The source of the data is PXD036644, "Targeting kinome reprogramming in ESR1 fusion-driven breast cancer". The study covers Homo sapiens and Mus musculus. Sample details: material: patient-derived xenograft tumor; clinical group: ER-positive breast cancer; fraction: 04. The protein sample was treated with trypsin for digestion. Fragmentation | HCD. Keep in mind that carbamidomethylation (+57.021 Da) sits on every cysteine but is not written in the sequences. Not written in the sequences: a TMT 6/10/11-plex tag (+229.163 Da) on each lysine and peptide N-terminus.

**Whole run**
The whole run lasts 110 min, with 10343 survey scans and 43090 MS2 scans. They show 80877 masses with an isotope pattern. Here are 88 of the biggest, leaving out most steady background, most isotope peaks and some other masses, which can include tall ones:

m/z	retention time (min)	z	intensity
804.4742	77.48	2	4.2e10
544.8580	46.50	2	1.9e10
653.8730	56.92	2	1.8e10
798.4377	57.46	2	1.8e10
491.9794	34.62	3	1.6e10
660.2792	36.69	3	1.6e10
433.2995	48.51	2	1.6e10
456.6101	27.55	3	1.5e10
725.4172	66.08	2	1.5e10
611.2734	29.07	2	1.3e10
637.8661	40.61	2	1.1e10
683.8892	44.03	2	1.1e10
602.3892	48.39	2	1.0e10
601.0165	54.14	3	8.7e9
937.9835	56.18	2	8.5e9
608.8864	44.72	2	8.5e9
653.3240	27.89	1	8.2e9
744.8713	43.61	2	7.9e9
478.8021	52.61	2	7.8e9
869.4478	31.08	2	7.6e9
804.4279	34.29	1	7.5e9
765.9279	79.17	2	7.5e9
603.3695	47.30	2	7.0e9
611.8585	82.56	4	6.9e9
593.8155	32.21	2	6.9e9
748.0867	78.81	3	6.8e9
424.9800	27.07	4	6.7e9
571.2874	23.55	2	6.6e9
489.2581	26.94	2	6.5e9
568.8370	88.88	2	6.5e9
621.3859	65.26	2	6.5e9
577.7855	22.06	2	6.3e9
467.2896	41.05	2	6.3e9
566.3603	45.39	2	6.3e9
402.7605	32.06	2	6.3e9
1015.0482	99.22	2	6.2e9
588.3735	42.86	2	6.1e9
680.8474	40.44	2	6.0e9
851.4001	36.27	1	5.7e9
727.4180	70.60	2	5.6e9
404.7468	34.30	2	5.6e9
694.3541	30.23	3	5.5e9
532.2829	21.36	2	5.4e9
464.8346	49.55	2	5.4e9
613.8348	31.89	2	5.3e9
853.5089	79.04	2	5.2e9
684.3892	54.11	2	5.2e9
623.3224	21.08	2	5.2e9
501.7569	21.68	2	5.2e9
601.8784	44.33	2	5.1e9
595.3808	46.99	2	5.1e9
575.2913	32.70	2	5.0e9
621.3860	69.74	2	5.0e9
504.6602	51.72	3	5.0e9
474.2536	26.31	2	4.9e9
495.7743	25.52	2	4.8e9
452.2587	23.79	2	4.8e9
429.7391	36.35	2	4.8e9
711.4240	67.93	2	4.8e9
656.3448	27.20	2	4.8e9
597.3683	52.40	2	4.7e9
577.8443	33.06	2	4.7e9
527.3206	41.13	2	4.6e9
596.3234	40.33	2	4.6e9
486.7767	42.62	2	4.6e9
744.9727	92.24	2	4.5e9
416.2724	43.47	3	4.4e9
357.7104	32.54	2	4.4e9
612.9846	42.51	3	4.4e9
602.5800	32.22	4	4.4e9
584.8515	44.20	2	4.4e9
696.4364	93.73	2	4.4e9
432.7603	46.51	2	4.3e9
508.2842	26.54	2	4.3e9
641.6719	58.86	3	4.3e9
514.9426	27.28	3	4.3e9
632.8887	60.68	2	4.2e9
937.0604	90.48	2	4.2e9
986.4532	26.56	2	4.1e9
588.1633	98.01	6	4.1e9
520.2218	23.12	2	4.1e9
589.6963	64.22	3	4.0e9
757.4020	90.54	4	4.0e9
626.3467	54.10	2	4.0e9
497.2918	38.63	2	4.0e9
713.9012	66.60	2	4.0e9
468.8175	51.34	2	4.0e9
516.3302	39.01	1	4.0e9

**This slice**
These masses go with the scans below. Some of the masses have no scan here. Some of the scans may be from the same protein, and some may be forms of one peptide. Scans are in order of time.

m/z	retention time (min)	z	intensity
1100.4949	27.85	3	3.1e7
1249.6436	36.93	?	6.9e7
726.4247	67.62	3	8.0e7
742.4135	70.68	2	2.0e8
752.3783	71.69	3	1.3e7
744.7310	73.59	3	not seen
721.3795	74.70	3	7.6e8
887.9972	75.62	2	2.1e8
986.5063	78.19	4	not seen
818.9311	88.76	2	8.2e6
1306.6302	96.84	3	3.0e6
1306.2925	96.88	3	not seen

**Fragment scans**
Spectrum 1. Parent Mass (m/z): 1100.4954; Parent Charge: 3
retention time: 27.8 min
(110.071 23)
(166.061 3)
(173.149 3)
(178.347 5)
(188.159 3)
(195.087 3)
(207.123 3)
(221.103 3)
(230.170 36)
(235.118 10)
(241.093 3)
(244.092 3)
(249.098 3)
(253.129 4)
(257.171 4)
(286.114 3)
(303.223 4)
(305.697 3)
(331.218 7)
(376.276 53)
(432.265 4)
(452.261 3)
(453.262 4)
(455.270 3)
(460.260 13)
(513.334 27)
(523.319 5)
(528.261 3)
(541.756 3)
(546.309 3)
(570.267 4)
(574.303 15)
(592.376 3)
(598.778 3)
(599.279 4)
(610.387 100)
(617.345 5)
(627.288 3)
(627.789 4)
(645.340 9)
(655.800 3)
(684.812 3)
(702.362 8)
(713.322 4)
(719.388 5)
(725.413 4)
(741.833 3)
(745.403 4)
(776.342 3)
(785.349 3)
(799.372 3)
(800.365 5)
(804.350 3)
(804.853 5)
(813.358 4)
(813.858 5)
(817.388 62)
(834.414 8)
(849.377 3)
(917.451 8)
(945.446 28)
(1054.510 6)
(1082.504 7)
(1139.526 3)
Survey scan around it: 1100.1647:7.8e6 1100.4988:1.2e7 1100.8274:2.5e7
Assignment: TENAGDQHGGGGGGGSGAAGGGGGENYDDPHK with an M+1 precursor (prob. 98%)
Fragment matches: 110.071 is immonium H, 195.087 is int(HG), 207.123 is int(PH-28), 230.170 is tag ion, 235.118 is int(PH), 244.092 is int(EN), 257.171 is y2^2+, 303.223 is a1, 305.697 is y3^2+, 331.218 is b1, 376.276 is y1, 432.265 is a2, 460.260 is b2, 513.334 is y2, 541.756 is b8^2+, 546.309 is a3, 570.267 is b9^2+, 574.303 is b3, 592.376 is y3-18, 598.778 is b10^2+, 599.279 is b10^2+ isotope, 610.387 is y3, 617.345 is a4, 627.288 is b11^2+, 627.789 is b11^2+ isotope, 645.340 is b4, 655.800 is b12^2+, 702.362 is b5, 725.413 is y4, 776.342 is b16-17^2+, 799.372 is b6-18, 800.365 is b6-17, 804.350 is b17-18^2+, 804.853 is b17-18^2+ isotope, 813.358 is b17^2+, 813.858 is b17^2+ isotope, 817.388 is b6, 917.451 is a7, 945.446 is b7, 1054.510 is a8, 1082.504 is b8, 1139.526 is b9

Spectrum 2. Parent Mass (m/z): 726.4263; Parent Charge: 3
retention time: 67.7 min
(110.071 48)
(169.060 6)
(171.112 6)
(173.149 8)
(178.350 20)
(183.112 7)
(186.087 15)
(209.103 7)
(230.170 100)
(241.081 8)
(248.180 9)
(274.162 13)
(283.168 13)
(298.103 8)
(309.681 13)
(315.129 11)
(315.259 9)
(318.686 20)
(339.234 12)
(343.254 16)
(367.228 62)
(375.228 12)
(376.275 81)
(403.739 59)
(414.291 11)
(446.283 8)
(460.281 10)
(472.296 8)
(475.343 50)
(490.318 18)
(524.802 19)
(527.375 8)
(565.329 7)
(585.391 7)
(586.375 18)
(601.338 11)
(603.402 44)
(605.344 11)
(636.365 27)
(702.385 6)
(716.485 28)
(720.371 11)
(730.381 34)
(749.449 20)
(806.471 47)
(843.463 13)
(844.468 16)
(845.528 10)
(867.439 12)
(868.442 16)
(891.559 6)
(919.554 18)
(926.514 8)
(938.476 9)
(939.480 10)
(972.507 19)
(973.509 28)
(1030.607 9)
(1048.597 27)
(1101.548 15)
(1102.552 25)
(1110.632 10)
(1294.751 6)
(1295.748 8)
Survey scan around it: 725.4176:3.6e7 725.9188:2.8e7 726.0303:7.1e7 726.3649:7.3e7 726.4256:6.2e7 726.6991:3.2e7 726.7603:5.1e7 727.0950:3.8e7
Assignment: HPTALGLEVGQEIQVK (prob. 99%)
Fragment matches: 110.071 is immonium H, 171.112 is int(LG), 186.087 is int(GQ), 230.170 is tag ion, 274.162 is b3-18^2+, 283.168 is b3^2+, 309.681 is b4-18^2+, 315.129 is int(GQE), 318.686 is b4^2+, 339.234 is a1, 367.228 is b1, 375.228 is b5^2+, 376.275 is y1, 403.739 is b6^2+, 460.281 is b7^2+, 475.343 is y2, 524.802 is b8^2+, 565.329 is b3, 585.391 is y3-18, 586.375 is y3-17, 603.402 is y3, 636.365 is b4, 716.485 is y4, 749.449 is b5, 806.471 is b6, 845.528 is y5, 891.559 is a7, 919.554 is b7, 1030.607 is y7, 1048.597 is b8

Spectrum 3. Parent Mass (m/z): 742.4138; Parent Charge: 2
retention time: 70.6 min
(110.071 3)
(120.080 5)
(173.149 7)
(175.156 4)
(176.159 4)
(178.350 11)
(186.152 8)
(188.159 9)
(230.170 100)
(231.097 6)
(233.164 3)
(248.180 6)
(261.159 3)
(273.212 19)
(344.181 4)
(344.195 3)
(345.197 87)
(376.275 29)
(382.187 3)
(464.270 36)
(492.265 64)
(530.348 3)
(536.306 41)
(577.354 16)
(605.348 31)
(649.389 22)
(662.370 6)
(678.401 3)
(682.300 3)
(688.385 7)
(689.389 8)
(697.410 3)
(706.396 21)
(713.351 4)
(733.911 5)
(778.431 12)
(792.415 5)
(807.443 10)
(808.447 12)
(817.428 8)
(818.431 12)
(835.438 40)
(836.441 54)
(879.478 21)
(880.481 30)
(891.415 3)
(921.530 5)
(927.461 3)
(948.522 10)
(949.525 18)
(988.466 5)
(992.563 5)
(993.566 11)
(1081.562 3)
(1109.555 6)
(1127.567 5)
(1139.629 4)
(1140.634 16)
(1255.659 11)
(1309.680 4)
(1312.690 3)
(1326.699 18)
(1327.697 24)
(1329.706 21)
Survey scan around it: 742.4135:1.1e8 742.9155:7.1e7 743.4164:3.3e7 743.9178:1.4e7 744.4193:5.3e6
Assignment: DFITEICK (prob. 99%)
Fragment matches: 120.080 is immonium F, 230.170 is tag ion, 231.097 is int(TE), 233.164 is int(FI-28), 261.159 is int(FI), 344.181 is int(ITE), 345.197 is b1, 376.275 is y1, 464.270 is a2, 492.265 is b2, 536.306 is y2, 577.354 is a3, 605.348 is b3, 649.389 is y3, 678.401 is a4, 688.385 is b4-18, 706.396 is b4, 778.431 is y4, 807.443 is a5, 817.428 is b5-18, 835.438 is b5, 879.478 is y5, 948.522 is b6, 992.563 is y6, 1139.629 is y7

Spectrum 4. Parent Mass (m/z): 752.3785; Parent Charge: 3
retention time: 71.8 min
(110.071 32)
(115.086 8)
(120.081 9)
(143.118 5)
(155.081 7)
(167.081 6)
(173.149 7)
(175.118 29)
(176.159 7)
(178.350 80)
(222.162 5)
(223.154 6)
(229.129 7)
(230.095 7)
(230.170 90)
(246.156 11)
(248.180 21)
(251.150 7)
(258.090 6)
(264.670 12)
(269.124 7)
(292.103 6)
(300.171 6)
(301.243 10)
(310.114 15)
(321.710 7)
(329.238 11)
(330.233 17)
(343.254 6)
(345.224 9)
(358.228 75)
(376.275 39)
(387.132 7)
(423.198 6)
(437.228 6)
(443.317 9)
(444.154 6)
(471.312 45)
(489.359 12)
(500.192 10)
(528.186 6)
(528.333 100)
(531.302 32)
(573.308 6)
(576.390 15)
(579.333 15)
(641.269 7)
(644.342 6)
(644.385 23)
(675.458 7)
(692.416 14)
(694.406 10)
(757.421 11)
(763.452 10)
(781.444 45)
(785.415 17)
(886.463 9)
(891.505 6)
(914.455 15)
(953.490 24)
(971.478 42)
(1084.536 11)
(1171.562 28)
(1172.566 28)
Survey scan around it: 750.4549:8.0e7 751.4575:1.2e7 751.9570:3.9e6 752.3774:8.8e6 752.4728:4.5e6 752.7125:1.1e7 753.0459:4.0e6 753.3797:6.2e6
Assignment: QIGPCEGISMGDHLWVAR (prob. 99%)
Fragment matches: 110.071 is immonium H, 155.081 is int(GP), 175.118 is y1, 223.154 is int(HL-28), 229.129 is y2-17, 230.095 is int(PC-28), 230.170 is tag ion, 246.156 is y2, 251.150 is int(HL), 258.090 is int(PC), 300.171 is int(LW), 310.114 is int(GDH), 330.233 is a1, 345.224 is y3, 358.228 is b1, 387.132 is int(PCE), 423.198 is int(GDHL), 437.228 is int(HLW), 443.317 is a2, 444.154 is int(GPCE), 471.312 is b2, 528.333 is b3, 531.302 is y4, 644.385 is y5, 757.421 is a5, 781.444 is y6, 785.415 is b5, 886.463 is a6, 914.455 is b6, 953.490 is y8, 971.478 is b7, 1084.536 is y9, 1171.562 is y10, 1172.566 is y10 isotope

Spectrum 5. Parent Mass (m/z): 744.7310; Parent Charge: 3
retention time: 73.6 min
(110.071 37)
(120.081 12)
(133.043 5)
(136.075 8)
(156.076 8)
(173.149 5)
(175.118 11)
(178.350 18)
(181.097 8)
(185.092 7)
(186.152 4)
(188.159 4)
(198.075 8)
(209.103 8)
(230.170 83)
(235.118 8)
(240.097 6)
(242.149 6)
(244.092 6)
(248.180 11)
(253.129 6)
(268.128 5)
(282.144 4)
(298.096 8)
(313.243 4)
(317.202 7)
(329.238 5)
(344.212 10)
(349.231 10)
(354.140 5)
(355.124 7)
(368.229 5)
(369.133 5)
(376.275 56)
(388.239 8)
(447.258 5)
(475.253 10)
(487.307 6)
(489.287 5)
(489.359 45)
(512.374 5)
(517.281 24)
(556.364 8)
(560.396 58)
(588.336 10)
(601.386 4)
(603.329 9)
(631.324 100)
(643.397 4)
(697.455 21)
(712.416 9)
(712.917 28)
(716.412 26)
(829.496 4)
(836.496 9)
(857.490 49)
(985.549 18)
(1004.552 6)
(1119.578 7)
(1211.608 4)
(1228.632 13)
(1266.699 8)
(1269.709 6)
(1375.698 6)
Assignment: SAENILQQDFCHAIK (prob. 99%)
Fragment matches: 110.071 is immonium H, 120.081 is immonium F, 133.043 is immonium C(cam), 209.103 is int(HA), 230.170 is tag ion, 242.149 is int(LQ), 244.092 is int(EN), 298.096 is int(CH), 317.202 is b1, 349.231 is y4^2+, 369.133 is int(CHA), 376.275 is y1, 388.239 is b2, 489.287 is a3, 489.359 is y2, 517.281 is b3, 560.396 is y3, 603.329 is a4, 631.324 is b4, 697.455 is y4, 829.496 is a6, 857.490 is b6, 985.549 is b7, 1004.552 is y6, 1119.578 is y7, 1211.608 is b9-17, 1228.632 is b9, 1375.698 is b10

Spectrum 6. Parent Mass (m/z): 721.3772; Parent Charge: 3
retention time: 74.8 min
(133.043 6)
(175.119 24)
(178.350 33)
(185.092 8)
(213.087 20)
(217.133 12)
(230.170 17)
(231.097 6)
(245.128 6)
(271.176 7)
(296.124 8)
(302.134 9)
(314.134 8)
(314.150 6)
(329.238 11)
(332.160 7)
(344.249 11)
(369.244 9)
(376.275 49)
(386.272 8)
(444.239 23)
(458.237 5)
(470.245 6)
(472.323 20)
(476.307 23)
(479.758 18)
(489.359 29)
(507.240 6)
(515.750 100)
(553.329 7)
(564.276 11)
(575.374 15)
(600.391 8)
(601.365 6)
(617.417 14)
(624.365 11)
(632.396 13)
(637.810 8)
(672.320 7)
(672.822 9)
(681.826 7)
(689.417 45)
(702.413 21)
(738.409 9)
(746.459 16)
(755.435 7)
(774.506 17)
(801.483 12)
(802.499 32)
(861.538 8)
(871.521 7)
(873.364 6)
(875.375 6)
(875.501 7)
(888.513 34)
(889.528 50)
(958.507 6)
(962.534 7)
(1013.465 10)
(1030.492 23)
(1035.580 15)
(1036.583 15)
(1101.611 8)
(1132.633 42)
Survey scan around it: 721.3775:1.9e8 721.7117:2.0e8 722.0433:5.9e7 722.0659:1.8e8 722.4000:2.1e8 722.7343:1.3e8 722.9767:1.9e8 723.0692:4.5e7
Assignment: RPSANCDPFSVTEALIR (prob. 99%)
Fragment matches: 133.043 is immonium C(cam), 175.119 is y1, 230.170 is tag ion, 271.176 is y2-17, 302.134 is int(TEA), 314.150 is int(PFS-18), 332.160 is int(PFS), 386.272 is b1, 458.237 is b6^2+, 472.323 is y4, 507.240 is b7-17^2+, 515.750 is b7^2+, 553.329 is b3-17, 564.276 is b8^2+, 601.365 is y5, 624.365 is b4-17, 637.810 is b9^2+, 672.320 is b10-18^2+, 672.822 is b10-18^2+ isotope, 702.413 is y6, 738.409 is b5-17, 755.435 is b5, 801.483 is y7, 888.513 is y8, 1013.465 is b7-17, 1030.492 is b7, 1035.580 is y9, 1036.583 is y9 isotope, 1132.633 is y10

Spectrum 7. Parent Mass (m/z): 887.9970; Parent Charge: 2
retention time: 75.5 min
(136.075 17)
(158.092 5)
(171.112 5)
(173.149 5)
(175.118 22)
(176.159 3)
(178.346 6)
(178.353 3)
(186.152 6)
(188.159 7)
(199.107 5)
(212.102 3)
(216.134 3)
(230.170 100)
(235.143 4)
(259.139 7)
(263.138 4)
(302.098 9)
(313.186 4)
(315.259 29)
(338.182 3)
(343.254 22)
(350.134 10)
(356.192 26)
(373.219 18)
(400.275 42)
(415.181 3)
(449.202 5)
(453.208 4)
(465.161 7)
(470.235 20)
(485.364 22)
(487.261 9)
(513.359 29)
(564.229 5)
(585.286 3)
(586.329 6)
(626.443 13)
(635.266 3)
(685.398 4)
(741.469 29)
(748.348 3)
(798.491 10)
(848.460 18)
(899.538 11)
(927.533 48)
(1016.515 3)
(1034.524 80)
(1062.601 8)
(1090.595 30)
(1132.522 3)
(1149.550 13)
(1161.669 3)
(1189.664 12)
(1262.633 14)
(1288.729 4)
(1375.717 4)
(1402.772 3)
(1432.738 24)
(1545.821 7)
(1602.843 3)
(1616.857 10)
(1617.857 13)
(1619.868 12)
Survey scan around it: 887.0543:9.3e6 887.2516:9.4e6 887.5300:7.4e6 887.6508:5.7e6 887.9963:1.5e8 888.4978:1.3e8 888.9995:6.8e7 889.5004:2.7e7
Assignment: IGIIDGEYVVNPTR (prob. 99%)
Fragment matches: 136.075 is immonium Y, 158.092 is y1-17, 171.112 is int(GI), 175.118 is y1, 199.107 is int(PT), 212.102 is int(NP), 230.170 is tag ion, 235.143 is int(YV-28), 259.139 is y2-17, 263.138 is int(YV), 302.098 is int(DGE), 313.186 is int(VVN), 315.259 is a1, 343.254 is b1, 350.134 is int(GEY), 356.192 is y3-17, 373.219 is y3, 400.275 is b2, 415.181 is int(IDGE), 449.202 is int(GEYV), 465.161 is int(DGEY), 470.235 is y4-17, 485.364 is a3, 487.261 is y4, 513.359 is b3, 586.329 is y5, 626.443 is b4, 685.398 is y6, 741.469 is b5, 798.491 is b6, 848.460 is y7, 899.538 is a7, 927.533 is b7, 1016.515 is y9-18, 1034.524 is y9, 1062.601 is a8, 1090.595 is b8, 1132.522 is y10-17, 1149.550 is y10, 1161.669 is a9, 1189.664 is b9, 1262.633 is y11, 1288.729 is b10, 1375.717 is y12, 1402.772 is b11, 1432.738 is y13

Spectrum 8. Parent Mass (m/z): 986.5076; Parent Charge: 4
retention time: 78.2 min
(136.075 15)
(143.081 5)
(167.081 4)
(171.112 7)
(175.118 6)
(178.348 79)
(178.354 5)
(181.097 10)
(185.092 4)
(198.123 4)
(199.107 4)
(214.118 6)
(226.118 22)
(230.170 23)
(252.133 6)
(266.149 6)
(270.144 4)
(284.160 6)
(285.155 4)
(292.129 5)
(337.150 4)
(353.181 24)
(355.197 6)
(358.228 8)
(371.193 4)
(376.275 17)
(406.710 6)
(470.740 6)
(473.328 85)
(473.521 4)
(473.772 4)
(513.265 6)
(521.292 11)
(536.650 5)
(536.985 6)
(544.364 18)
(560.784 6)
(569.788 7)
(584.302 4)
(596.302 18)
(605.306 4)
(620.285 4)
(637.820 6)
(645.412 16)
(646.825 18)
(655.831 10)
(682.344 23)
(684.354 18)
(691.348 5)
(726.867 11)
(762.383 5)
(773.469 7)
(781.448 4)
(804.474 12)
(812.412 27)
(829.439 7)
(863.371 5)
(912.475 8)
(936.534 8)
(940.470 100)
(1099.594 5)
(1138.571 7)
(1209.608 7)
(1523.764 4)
Assignment: QYYQQPTATAAAVAAAAQPQPSVAETYYQTAPK (prob. 90%)
Fragment matches: 136.075 is immonium Y, 143.081 is int(AA), 167.081 is int(PS-18), 171.112 is int(AV), 181.097 is int(PT-18), 185.092 is int(PS), 198.123 is int(QP-28), 199.107 is int(PT), 214.118 is int(AAA), 226.118 is int(QP), 230.170 is tag ion, 252.133 is int(PTA-18), 266.149 is int(PSV-18), 270.144 is int(PTA), 284.160 is int(PSV), 285.155 is int(AAAA), 292.129 is int(YQ), 355.197 is int(PSVA), 358.228 is b1, 371.193 is int(PTAT), 376.275 is y1, 473.328 is y2, 513.265 is int(PTATAA), 521.292 is b2, 544.364 is y3, 645.412 is y4, 684.354 is b3, 773.469 is y5, 812.412 is b4, 912.475 is a5, 936.534 is y6, 940.470 is b5, 1099.594 is y7, 1138.571 is b7, 1209.608 is b8, 1523.764 is b12

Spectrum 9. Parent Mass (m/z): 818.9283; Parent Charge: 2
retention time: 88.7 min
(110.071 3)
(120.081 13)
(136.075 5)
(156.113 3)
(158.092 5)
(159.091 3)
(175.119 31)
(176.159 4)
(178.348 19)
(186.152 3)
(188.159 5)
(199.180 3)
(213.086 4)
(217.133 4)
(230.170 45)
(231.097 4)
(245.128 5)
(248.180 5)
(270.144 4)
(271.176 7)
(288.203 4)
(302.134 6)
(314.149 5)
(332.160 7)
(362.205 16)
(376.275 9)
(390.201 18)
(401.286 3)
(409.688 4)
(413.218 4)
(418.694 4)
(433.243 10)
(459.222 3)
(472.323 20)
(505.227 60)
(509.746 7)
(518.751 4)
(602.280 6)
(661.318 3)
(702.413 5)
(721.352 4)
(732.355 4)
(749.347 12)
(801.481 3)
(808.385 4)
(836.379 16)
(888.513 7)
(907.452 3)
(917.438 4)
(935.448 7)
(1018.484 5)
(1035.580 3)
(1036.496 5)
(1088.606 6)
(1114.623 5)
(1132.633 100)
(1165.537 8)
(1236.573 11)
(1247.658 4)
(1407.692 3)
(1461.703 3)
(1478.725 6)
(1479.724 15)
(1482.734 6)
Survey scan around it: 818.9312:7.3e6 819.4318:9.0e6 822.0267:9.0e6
Against scan 6, this peptide measures about 525.27 Da lighter. Recurring here: scan 6's y1, y4, y6, y7, y8, y9 and y10. Moved by the same mass: that scan's b7 to 505.227 (b2 here).
Assignment: CDPFSVTEALIR (prob. 99%)
Fragment matches: 120.081 is immonium F, 158.092 is y1-17, 175.119 is y1, 213.086 is int(DP), 217.133 is int(PF-28), 230.170 is tag ion, 231.097 is int(TE), 245.128 is int(PF), 271.176 is y2-17, 288.203 is y2, 302.134 is int(TEA), 314.149 is int(PFS-18), 332.160 is int(PFS), 362.205 is a1, 390.201 is b1, 401.286 is y3, 472.323 is y4, 505.227 is b2, 602.280 is b3, 661.318 is int(PFSVTE), 702.413 is y6, 721.352 is a4, 749.347 is b4, 801.481 is y7, 808.385 is a5, 836.379 is b5, 888.513 is y8, 907.452 is a6, 917.438 is b6-18, 935.448 is b6, 1018.484 is b7-18, 1035.580 is y9, 1036.496 is b7, 1114.623 is y10-18, 1132.633 is y10, 1165.537 is b8, 1236.573 is b9, 1247.658 is y11

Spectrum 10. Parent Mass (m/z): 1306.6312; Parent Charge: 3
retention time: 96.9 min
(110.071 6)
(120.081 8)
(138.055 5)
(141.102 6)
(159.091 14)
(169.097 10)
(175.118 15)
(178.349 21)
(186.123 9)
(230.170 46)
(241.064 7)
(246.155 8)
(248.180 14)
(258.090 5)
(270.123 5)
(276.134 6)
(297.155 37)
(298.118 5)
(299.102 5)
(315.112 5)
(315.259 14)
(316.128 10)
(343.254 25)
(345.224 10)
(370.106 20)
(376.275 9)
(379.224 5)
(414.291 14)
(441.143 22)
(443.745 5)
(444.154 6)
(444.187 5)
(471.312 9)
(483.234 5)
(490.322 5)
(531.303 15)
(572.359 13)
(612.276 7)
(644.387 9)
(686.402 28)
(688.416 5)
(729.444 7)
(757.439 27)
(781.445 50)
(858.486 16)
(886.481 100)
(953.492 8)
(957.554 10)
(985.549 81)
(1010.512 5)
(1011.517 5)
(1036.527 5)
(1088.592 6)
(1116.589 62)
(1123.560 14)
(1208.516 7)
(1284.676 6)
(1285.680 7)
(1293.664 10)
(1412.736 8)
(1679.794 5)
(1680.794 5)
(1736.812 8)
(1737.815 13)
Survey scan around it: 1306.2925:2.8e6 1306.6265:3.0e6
Assignment: IAGTNAEVMPAQWEFQIGPCEGISM(+15.99)GDHLWVAR with an M+2 precursor (prob. 75%) or IAGTNAEVMPAQW(+15.99)EFQIGPCEGISMGDHLWVAR with an M+2 precursor (prob. 10%) or IAGTNAEVMPAQWEFQIGP(+15.99)CEGISMGDHLWVAR with an M+2 precursor (prob. 10%)
The peaks do not settle the modification site.
Fragment matches, assuming the first: 110.071 is immonium H, 120.081 is immonium F, 141.102 is int(PA-28), 159.091 is immonium W, 169.097 is int(PA), 175.118 is y1, 230.170 is tag ion, 246.155 is y2, 258.090 is int(PC), 276.134 is int(FQ), 297.155 is int(PAQ), 298.118 is int(WE-18), 315.112 is int(GPC), 315.259 is a1, 316.128 is int(WE), 343.254 is b1, 345.224 is y3, 414.291 is b2, 444.154 is int(GPCE), 444.187 is int(QWE), 471.312 is b3, 483.234 is int(PAQW), 531.303 is y4, 572.359 is b4, 612.276 is int(PAQWE), 644.387 is y5, 686.402 is b5, 729.444 is a6, 757.439 is b6, 781.445 is y6, 858.486 is a7, 886.481 is b7, 953.492 is y8, 957.554 is a8, 985.549 is b8, 1036.527 is y9-64, 1088.592 is a9, 1116.589 is b9, 1123.560 is y10-64, 1284.676 is b11, 1285.680 is b11 isotope, 1293.664 is y12-64, 1412.736 is b12, 1679.794 is y15-64, 1680.794 is y15-64 isotope, 1736.812 is y16-64, 1737.815 is y16-64 isotope

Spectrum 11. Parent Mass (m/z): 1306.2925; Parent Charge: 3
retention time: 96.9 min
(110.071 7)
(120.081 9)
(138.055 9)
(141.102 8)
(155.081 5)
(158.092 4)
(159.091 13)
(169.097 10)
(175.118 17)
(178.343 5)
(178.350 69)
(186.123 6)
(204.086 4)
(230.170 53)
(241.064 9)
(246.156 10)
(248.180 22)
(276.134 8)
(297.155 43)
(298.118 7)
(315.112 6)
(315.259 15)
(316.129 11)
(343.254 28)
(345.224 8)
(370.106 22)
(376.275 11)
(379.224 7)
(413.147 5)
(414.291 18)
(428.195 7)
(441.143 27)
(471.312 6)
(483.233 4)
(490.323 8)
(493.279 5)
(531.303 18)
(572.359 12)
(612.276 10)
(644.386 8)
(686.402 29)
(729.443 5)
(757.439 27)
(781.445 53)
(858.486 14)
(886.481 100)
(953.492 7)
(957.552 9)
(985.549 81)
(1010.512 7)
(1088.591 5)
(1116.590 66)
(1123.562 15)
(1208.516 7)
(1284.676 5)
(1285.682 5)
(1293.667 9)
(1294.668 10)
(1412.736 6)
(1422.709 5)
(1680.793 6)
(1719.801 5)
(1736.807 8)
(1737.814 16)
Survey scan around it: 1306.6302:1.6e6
Assignment: IAGTNAEVMPAQWEFQIGPCEGISM(+15.99)GDHLWVAR with an M+1 precursor (prob. 60%) or IAGTNAEVMPAQWEFQ(+0.98)IGPCEGISM(+15.99)GDHLWVAR (prob. 20%) or IAGTNAEVMPAQW(+15.99)EFQIGPCEGISMGDHLWVAR with an M+1 precursor (prob. 10%) or IAGTNAEVMPAQWEFQIGP(+15.99)CEGISMGDHLWVAR with an M+1 precursor (prob. 10%)
Fragment matches, assuming the first: 110.071 is immonium H, 120.081 is immonium F, 141.102 is int(PA-28), 155.081 is int(GP), 158.092 is y1-17, 159.091 is immonium W, 169.097 is int(PA), 175.118 is y1, 230.170 is tag ion, 246.156 is y2, 276.134 is int(FQ), 297.155 is int(PAQ), 298.118 is int(WE-18), 315.112 is int(GPC), 315.259 is a1, 316.129 is int(WE), 343.254 is b1, 345.224 is y3, 414.291 is b2, 428.195 is int(MPAQ), 471.312 is b3, 483.233 is int(PAQW), 531.303 is y4, 572.359 is b4, 612.276 is int(PAQWE), 644.386 is y5, 686.402 is b5, 729.443 is a6, 757.439 is b6, 781.445 is y6, 858.486 is a7, 886.481 is b7, 953.492 is y8, 957.552 is a8, 985.549 is b8, 1088.591 is a9, 1116.590 is b9, 1123.562 is y10-64, 1284.676 is b11, 1285.682 is b11 isotope, 1293.667 is y12-64, 1294.668 is y12-64 isotope, 1412.736 is b12, 1422.709 is y13-64, 1736.807 is y16-64, 1737.814 is y16-64 isotope

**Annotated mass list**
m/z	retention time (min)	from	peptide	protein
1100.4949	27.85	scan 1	TENAGDQHGGGGGGGSGAAGGGGGENYDDPHK with an M+1 precursor	Hnrnpl
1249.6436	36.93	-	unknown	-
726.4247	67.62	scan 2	HPTALGLEVGQEIQVK	PNPT1
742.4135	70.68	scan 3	DFITEICK	PNPT1
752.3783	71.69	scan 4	QIGPCEGISMGDHLWVAR	GLUL
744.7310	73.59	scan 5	SAENILQQDFCHAIK	PNPT1
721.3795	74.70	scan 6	RPSANCDPFSVTEALIR	GLUL
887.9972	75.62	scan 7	IGIIDGEYVVNPTR	PNPT1
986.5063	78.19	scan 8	QYYQQPTATAAAVAAAAQPQPSVAETYYQTAPK	ZFR
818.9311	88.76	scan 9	CDPFSVTEALIR	GLUL
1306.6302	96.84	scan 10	IAGTNAEVMPAQWEFQIGPCEGISM(+15.99)GDHLWVAR with an M+2 precursor (site uncertain)	GLUL
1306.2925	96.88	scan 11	IAGTNAEVMPAQWEFQIGPCEGISM(+15.99)GDHLWVAR with an M+1 precursor (modification uncertain)	GLUL

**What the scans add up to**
- Scans 2, 3, 5 and 7: 4 peptides of Polyribonucleotide nucleotidyltransferase 1, mitochondrial (PNPT1, Q8TCS8, Homo sapiens). These scans cover residues 193-206, 232-246, 662-669 and 719-734 of its 783 residues.
- Scans 4, 6, 9, 10 and 11: 4 peptides of Glutamine synthetase (GLUL, P15104, Homo sapiens). These scans cover residues 190-222 and 341-357 of its 373 residues.